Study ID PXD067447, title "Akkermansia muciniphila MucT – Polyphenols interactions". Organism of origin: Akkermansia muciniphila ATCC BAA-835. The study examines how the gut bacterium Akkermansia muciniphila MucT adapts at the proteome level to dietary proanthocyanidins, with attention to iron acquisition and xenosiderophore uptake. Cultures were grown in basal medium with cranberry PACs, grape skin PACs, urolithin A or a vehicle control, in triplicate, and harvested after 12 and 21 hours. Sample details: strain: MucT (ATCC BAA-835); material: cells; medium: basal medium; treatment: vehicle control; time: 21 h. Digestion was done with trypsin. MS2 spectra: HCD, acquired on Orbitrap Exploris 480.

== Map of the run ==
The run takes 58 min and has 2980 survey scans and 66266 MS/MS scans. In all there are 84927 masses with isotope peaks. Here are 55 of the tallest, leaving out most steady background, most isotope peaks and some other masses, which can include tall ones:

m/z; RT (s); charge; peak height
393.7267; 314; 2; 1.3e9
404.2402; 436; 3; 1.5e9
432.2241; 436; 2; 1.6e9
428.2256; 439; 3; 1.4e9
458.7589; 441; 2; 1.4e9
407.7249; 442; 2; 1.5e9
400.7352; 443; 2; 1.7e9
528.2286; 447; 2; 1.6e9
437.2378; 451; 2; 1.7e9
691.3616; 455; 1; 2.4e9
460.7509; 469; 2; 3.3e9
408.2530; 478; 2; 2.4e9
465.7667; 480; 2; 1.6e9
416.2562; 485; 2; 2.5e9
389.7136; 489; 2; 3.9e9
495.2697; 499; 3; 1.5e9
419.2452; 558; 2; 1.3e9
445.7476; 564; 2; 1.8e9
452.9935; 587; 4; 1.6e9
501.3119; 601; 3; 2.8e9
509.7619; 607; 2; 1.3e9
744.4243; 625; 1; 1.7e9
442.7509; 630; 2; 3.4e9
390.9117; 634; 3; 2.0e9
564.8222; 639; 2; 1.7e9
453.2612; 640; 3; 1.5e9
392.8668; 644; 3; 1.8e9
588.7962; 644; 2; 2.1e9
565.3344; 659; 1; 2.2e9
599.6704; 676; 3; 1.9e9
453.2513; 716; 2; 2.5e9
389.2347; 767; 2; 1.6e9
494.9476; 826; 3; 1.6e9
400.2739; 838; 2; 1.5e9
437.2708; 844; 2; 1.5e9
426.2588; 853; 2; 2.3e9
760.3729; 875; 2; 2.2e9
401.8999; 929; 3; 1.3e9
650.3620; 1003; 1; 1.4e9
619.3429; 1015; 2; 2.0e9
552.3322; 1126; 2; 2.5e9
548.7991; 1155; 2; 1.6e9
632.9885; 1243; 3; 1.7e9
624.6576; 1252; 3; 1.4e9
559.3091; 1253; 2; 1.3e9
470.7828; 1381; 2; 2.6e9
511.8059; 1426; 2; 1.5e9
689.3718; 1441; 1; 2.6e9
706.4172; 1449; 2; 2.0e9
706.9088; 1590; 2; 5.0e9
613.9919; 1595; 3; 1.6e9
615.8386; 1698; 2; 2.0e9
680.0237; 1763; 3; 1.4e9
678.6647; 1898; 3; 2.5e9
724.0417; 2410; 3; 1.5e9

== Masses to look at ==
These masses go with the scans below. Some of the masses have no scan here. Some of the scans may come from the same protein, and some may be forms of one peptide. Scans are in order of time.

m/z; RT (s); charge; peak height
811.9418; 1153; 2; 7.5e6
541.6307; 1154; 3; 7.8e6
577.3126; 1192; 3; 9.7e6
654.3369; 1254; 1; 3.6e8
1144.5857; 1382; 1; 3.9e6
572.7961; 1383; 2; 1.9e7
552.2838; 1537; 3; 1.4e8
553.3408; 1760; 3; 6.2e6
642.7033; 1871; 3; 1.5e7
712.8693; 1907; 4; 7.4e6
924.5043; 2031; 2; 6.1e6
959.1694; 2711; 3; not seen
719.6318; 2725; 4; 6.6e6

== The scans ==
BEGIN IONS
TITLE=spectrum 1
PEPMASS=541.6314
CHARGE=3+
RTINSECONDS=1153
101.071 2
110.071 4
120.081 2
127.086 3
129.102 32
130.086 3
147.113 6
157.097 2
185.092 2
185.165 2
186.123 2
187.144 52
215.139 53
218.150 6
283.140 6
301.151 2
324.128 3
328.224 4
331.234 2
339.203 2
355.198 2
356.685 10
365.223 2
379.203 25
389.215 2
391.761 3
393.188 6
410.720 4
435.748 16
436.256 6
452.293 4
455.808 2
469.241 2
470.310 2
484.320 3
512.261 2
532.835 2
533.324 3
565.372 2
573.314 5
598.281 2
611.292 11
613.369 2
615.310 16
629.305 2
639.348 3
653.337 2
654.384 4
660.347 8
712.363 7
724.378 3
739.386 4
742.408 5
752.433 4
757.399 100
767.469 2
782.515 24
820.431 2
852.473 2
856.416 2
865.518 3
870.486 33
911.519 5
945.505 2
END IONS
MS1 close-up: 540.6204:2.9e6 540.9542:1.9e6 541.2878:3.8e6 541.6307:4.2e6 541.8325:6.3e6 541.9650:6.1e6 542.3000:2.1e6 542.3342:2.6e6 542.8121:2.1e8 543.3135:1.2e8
Peak identities:
101.071	imm Q
157.097	a2
185.092	b2
356.685	y6++
389.215	y3
598.281	y5-NH3
615.310	y5
654.384	b6
712.363	y6
767.469	b7
856.416	y8
911.519	b9
Putative peptide: SPIKVEISGPPEKNQ (prob. 90%)
Source protein: MscS Mechanosensitive ion channel (Amuc_1320, B2UKM1)

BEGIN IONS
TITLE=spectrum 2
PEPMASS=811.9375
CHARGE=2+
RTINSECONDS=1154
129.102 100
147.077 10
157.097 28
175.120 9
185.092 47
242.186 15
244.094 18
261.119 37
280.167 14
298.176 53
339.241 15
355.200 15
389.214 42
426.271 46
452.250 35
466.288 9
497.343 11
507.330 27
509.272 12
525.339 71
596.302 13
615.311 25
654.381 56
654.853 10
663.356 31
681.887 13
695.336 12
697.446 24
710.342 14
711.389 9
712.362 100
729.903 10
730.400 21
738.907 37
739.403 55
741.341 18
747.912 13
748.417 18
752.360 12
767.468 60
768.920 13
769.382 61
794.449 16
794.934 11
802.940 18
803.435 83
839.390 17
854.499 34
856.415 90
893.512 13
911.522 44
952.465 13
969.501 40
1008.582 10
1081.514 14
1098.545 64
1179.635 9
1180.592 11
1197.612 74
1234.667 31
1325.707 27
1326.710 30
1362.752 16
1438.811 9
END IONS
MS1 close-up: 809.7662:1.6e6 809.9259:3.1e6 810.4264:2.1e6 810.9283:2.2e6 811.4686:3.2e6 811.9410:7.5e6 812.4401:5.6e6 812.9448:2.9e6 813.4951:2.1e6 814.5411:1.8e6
Same neutral mass as scan 1, at another charge and at about the same time. Shared peaks include scan 1's b2, b6, b7, b9, y3, y5, y6 and y8.
Peak identities:
147.077	y1
157.097	a2
185.092	b2
242.186	internal-IK
244.094	y2-NH3
261.119	y2
280.167	b3-H2O
298.176	b3
339.241	internal-PIK
355.200	internal-PEK
389.214	y3
426.271	b4
452.250	internal-PPEK
497.343	a5
507.330	b5-H2O
525.339	b5
615.311	y5
654.381	b6
663.356	y12++
681.887	b13++
695.336	y6-NH3
711.389	y13-NH3++
712.362	y6
729.903	b14-H2O++
730.400	b14-NH3++
738.907	b14++
739.403	b14++ iso1
752.360	y7-NH3
767.468	b7
769.382	y7
802.940	p-H2O++
803.435	p-NH3++
839.390	y8-NH3
854.499	b8
856.415	y8
893.512	b9-H2O
911.522	b9
952.465	y9-NH3
969.501	y9
1008.582	b10
1081.514	y10-NH3
1098.545	y10
1180.592	y11-NH3
1197.612	y11
1234.667	b12
1325.707	y12
1326.710	y12 iso1
1362.752	b13
Putative peptide: SPIKVEISGPPEKNQ (prob. 90%)
Source protein: MscS Mechanosensitive ion channel (Amuc_1320, B2UKM1)

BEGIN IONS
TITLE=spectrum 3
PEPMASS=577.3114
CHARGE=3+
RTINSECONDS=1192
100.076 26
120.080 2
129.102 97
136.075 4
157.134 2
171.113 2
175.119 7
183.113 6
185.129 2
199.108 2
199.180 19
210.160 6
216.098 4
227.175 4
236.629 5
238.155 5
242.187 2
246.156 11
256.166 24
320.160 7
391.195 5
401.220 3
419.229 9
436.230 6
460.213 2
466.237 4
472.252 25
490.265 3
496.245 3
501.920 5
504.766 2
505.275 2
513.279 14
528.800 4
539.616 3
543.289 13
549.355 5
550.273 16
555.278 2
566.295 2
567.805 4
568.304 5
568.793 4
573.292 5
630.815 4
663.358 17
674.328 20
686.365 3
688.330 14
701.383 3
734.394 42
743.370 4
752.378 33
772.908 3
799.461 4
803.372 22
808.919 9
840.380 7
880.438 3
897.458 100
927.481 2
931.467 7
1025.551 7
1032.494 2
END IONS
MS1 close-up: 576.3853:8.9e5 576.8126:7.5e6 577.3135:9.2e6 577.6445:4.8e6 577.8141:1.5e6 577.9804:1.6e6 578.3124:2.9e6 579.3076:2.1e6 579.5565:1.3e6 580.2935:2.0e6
Peak identities:
175.119	y1
199.180	a2
227.175	b2
236.629	y4++
246.156	y2
466.237	y8++
472.252	y4
501.920	y13+++
528.800	b9++
539.616	y14+++
543.289	y5
566.295	y10++
630.815	y11++
674.328	y6
686.365	b6
688.330	y12++
743.370	y13-H2O++
752.378	y13++
799.461	b7
803.372	y7
808.919	y14++
931.467	y8
Putative peptide: LLKDESLKEMAPEAR (prob. 99%)
Source protein: Tetratricopeptide TPR_2 repeat protein (Amuc_1240, B2URI0)

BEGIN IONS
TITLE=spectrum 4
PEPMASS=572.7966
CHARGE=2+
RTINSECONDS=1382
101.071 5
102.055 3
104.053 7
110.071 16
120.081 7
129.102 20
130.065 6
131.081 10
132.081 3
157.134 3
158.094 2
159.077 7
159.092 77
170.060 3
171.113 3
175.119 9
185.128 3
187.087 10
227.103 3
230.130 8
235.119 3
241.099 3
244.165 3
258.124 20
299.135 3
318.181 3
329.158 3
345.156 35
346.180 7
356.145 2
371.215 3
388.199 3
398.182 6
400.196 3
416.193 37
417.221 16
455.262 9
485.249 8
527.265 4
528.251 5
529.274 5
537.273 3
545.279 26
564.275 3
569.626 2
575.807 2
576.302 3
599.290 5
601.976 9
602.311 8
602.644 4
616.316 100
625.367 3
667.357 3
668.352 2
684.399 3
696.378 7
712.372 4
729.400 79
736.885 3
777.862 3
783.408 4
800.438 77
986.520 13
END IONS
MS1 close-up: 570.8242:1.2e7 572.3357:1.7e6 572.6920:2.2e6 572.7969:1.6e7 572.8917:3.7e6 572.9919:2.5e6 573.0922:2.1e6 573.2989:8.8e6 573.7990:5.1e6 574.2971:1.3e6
Peak identities:
101.071	imm Q
131.081	a2
157.134	internal-AI-CO
158.094	y1-NH3
159.077	b2
159.092	imm W
175.119	y1
185.128	internal-AI
230.130	internal-AW-CO
258.124	internal-AW
329.158	y3-NH3
345.156	b3
346.180	y3
388.199	a4
398.182	b4-H2O
400.196	y4-NH3
416.193	b4
417.221	y4
485.249	y9-NH3++
528.251	y5-NH3
529.274	b5
545.279	y5
599.290	y6-NH3
616.316	y6
712.372	y7-NH3
729.400	y7
783.408	y8-NH3
800.438	y8
986.520	y9
Putative peptide: SAWAIAQAGNR (prob. 99%)
Source protein: Tetratricopeptide TPR_2 repeat protein (Amuc_1240, B2URI0)

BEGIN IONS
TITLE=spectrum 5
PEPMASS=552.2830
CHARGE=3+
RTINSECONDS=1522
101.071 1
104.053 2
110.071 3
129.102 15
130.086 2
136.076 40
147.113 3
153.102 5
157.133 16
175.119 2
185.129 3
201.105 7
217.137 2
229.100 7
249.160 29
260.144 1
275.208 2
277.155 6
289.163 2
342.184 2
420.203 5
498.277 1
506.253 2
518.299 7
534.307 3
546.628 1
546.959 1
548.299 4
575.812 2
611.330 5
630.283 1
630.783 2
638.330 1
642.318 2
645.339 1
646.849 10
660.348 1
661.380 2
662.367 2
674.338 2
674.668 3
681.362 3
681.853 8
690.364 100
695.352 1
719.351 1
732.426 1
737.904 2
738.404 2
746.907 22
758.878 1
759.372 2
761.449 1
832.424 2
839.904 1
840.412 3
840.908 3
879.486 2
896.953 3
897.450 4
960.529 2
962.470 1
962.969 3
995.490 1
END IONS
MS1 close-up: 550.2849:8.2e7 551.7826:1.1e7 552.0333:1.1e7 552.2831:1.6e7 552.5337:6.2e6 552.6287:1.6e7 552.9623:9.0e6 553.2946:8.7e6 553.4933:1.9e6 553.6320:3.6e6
Peak identities: none
Putative peptide: unidentified

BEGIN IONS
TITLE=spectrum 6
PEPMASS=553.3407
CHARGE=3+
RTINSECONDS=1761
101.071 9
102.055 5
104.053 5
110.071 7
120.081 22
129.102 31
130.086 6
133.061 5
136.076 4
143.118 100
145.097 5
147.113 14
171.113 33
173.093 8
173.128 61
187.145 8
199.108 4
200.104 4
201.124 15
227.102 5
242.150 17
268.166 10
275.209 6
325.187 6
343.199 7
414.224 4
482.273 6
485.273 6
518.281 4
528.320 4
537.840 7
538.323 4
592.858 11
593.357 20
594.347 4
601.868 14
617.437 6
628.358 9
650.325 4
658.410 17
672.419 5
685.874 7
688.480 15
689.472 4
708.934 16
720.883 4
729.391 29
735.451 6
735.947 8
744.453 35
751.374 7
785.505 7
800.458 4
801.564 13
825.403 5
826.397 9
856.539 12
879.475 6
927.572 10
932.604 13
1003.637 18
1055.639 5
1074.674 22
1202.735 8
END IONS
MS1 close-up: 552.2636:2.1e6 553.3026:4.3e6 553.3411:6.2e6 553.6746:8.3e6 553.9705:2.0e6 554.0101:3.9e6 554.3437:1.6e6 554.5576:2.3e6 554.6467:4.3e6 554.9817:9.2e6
Peak identities:
101.071	imm Q
104.053	imm M
129.102	y1-H2O
130.086	y1-NH3
143.118	a2
145.097	internal-AT-CO
147.113	y1
171.113	b2
173.093	internal-AT
200.104	internal-QA
242.150	b3
275.209	y2
325.187	b4-H2O
343.199	b4
537.840	y10++
592.858	y11-H2O++
593.357	y11-NH3++
601.868	y11++
617.437	y5
658.410	y12++
688.480	y6
708.934	y13++
735.451	y14-H2O++
735.947	y14-NH3++
744.453	y14++
801.564	y7
932.604	y8
1003.637	y9
1074.674	y10
1202.735	y11
Putative peptide: GIATLQAAMLATKLKK (prob. 99%)
Source protein: Tetratricopeptide TPR_2 repeat protein (Amuc_1240, B2URI0)
Probably mixed in: SLSDAEQAALQRLQK/3 at m/z 553.30, with b2 201.124, y5 672.419, y6 785.505, y7 856.539, y8 927.572, y9 1055.639

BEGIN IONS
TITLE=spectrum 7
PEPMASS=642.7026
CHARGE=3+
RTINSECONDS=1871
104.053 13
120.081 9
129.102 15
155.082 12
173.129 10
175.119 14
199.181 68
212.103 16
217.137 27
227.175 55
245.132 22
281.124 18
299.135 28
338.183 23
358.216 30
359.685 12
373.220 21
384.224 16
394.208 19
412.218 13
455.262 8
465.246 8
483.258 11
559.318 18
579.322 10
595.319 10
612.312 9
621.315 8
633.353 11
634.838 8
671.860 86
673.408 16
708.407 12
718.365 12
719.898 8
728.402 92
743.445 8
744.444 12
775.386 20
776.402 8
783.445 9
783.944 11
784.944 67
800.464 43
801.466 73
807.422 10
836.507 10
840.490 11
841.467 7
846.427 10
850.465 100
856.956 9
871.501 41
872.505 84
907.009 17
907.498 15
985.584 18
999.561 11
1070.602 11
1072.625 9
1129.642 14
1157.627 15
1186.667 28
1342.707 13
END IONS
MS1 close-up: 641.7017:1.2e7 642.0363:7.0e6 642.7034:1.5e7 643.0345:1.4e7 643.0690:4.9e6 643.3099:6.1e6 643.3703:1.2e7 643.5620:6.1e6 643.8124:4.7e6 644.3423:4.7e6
Peak identities:
104.053	imm M
175.119	y1
199.181	a2
217.137	internal-LM-CO
227.175	b2
245.132	internal-LM
338.183	y2
358.216	b3
579.322	y9++
595.319	y4
634.838	y10-NH3++
671.860	y11++
708.407	y5
728.402	y12++
784.944	y13++
836.507	y6
841.467	y14-H2O++
850.465	y14++
907.009	y15++
999.561	y7
1070.602	y8
1157.627	y9
1342.707	y11
Putative peptide: LLMLLGQSAYKLKEYR (prob. 99%)
Source protein: Tetratricopeptide TPR_2 repeat protein (Amuc_1240, B2URI0)
Probably mixed in: NKNHPCVIMWSLGNEAGPGQNFR/4 at m/z 643.06, with y5 621.315, y6 718.365, y7 775.386, y8 846.427

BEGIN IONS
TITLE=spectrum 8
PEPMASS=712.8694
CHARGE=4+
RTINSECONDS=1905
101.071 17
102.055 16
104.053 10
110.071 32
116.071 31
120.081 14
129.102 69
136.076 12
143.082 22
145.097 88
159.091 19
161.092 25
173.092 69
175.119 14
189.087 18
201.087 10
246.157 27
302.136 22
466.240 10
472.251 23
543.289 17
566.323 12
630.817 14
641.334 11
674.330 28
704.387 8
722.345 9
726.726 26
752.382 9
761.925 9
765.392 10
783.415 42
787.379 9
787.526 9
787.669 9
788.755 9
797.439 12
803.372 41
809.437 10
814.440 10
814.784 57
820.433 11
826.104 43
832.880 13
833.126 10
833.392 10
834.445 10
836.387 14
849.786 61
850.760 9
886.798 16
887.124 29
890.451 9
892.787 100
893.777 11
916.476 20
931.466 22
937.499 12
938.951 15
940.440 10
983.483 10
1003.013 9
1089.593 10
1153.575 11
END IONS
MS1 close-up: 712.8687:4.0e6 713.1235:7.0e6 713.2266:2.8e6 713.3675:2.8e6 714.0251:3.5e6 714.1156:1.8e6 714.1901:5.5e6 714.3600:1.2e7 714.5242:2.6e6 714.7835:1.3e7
Compared with scan 3, this peptide measures about 1118.54 Da heavier. The peaks in common include that scan's y4, y5, y6, y7, y8, y8++, y11++ and y13++.
Peak identities:
101.071	imm Q
102.055	imm E
104.053	imm M
136.076	imm Y
145.097	a2
173.092	b2
175.119	y1
201.087	internal-AE
246.157	y2
302.136	b3
466.240	y8++
472.251	y4
543.289	y5
630.817	y11++
674.330	y6
752.382	y13++
783.415	y20+++
803.372	y7
826.104	y21+++
849.786	y22+++
892.787	y23+++
916.476	y24+++
931.466	y8
1153.575	b20++
Putative peptide: TAEAQGLYERLLKDESLKEMAPEAR (prob. 99%)
Source protein: Tetratricopeptide TPR_2 repeat protein (Amuc_1240, B2URI0)

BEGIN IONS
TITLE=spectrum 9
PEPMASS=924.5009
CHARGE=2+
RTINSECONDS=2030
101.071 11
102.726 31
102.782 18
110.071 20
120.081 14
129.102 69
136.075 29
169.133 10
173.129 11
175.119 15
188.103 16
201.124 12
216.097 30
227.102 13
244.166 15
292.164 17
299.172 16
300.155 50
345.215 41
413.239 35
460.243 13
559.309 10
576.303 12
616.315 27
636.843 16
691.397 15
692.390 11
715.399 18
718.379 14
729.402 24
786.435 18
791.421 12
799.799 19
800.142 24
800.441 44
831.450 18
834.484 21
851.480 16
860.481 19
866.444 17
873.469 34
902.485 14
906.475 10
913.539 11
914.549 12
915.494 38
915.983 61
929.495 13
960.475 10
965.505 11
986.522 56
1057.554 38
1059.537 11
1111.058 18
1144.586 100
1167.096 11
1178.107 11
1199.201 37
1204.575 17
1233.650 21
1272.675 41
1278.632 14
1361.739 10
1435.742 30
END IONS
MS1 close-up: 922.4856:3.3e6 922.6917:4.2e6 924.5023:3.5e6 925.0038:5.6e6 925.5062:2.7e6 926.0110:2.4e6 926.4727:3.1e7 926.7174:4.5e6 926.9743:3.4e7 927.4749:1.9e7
Against scan 4, the neutral mass is about 703.41 Da heavier. Recurring here: that scan's y1, y6, y7, y8 and y9.
Peak identities:
101.071	imm Q
136.075	imm Y
175.119	y1
292.164	internal-YK
300.155	b3
413.239	b4
576.303	b5
616.315	y6
636.843	y12++
718.379	y13++
729.402	y7
791.421	b7
800.441	y8
831.450	y15++
915.494	p-H2O++
915.983	p-NH3++
986.522	y9
1057.554	y10
1144.586	y11
1272.675	y12
1435.742	y13
Putative peptide: ADILYKSAWAIAQAGNR (prob. 90%)
Source protein: Tetratricopeptide TPR_2 repeat protein (Amuc_1240, B2URI0)
Probably mixed in: NTAEGYNVATDKYEDLLSAGVVDPTK/3 at m/z 924.12, with b2 216.097, y3 345.215, y4 460.243, y5 559.309, y7 715.399, y8 786.435, y9 873.469

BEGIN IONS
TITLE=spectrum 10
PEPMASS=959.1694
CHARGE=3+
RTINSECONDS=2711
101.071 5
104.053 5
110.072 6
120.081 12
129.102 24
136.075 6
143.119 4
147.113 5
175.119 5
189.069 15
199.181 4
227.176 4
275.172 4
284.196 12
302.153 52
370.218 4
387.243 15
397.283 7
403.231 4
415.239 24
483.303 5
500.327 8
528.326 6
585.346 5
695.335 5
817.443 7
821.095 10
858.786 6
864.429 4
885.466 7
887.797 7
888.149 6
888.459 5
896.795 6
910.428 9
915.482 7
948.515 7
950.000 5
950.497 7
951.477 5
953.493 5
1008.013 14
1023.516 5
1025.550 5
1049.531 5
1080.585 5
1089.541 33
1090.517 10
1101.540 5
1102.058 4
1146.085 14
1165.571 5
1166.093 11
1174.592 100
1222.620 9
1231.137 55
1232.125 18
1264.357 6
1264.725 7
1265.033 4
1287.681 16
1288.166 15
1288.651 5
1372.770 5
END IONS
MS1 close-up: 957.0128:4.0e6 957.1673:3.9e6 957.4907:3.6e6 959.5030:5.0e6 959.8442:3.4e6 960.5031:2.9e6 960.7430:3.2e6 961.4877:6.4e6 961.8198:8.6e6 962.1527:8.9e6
Peak identities:
101.071	imm Q
104.053	imm M
129.102	y1-H2O
136.075	imm Y
147.113	y1
189.069	b2
199.181	internal-LL-CO
227.176	internal-LL
275.172	y2
284.196	internal-GLL
302.153	b3
387.243	a4
397.283	internal-GLLL
403.231	y3
415.239	b4
500.327	a5
528.326	b5
585.346	b6
695.335	y5
858.786	y21+++
885.466	y14++
910.428	y7
953.493	p-NH3+++
1008.013	y16++
1023.516	y8
1089.541	y17++
1146.085	y18++
1166.093	y19-NH3++
1174.592	y19++
1222.620	y20-NH3++
1231.137	y20++
1287.681	y21++
Putative peptide: MGLLLGLYNMGKYREILSQYEQQK (prob. 99%)
Source protein: Tetratricopeptide TPR_2 repeat protein (Amuc_1240, B2URI0)

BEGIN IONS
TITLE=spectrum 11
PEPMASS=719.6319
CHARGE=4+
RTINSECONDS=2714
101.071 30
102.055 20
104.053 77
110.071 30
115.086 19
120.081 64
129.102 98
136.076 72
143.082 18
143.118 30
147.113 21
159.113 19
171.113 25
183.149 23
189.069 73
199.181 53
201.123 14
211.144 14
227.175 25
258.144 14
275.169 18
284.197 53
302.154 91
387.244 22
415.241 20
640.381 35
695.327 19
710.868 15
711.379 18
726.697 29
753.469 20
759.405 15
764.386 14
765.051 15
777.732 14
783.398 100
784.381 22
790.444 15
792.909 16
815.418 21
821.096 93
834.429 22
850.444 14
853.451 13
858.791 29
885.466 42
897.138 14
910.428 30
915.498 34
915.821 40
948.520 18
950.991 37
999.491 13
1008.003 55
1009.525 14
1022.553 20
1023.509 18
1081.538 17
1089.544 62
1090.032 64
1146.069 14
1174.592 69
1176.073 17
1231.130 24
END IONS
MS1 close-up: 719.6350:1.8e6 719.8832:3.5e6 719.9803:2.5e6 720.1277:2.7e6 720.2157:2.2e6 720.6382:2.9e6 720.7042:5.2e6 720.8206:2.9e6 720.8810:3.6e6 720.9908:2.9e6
The same neutral mass as scan 10, at another charge and at about the same time. The peaks in common include scan 10's y8, y14++, y16++, y17++, y18++, y19++, y20++ and y21+++.
Peak identities:
101.071	imm Q
102.055	imm E
104.053	imm M
129.102	y1-H2O
136.076	imm Y
143.118	internal-GL-CO
147.113	y1
171.113	internal-GL
189.069	b2
199.181	internal-LL-CO
201.123	internal-LS
227.175	internal-LL
258.144	y2-NH3
275.169	y2
284.197	internal-GLL
302.154	b3
387.244	a4
415.241	b4
695.327	y5
711.379	y11++
726.697	y17+++
764.386	y18+++
783.398	y19+++
784.381	y12-NH3++
792.909	y12++
821.096	y20+++
858.791	y21+++
885.466	y14++
910.428	y7
915.498	y23+++
950.991	y15++
999.491	y16-NH3++
1008.003	y16++
1023.509	y8
1089.544	y17++
1146.069	y18++
1174.592	y19++
1231.130	y20++
Putative peptide: MGLLLGLYNMGKYREILSQYEQQK (prob. 99%)
Source protein: Tetratricopeptide TPR_2 repeat protein (Amuc_1240, B2URI0)

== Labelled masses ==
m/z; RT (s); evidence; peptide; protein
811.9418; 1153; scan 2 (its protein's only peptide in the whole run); SPIKVEISGPPEKNQ; MscS Mechanosensitive ion channel (B2UKM1) (rests on one peptide)
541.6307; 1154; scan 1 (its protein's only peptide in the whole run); SPIKVEISGPPEKNQ; MscS Mechanosensitive ion channel (B2UKM1) (rests on one peptide)
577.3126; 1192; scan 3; LLKDESLKEMAPEAR; Tetratricopeptide TPR_2 repeat protein (B2URI0)
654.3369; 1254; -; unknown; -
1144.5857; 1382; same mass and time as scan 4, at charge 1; SAWAIAQAGNR; Tetratricopeptide TPR_2 repeat protein (B2URI0)
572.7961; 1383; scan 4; SAWAIAQAGNR; Tetratricopeptide TPR_2 repeat protein (B2URI0)
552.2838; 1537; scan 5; unknown; -
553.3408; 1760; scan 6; GIATLQAAMLATKLKK; Tetratricopeptide TPR_2 repeat protein (B2URI0)
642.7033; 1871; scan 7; LLMLLGQSAYKLKEYR; Tetratricopeptide TPR_2 repeat protein (B2URI0)
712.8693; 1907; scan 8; TAEAQGLYERLLKDESLKEMAPEAR; Tetratricopeptide TPR_2 repeat protein (B2URI0)
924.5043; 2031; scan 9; ADILYKSAWAIAQAGNR; Tetratricopeptide TPR_2 repeat protein (B2URI0)
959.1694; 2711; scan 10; MGLLLGLYNMGKYREILSQYEQQK; Tetratricopeptide TPR_2 repeat protein (B2URI0)
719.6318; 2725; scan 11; MGLLLGLYNMGKYREILSQYEQQK; Tetratricopeptide TPR_2 repeat protein (B2URI0)

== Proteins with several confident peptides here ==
- Scans 3, 4, 6, 7, 8, 9, 10 and 11: 7 peptides of Tetratricopeptide TPR_2 repeat protein (Amuc_1240, B2URI0). These scans cover residues 225-289, 302-317 and 413-429 of its 795 residues.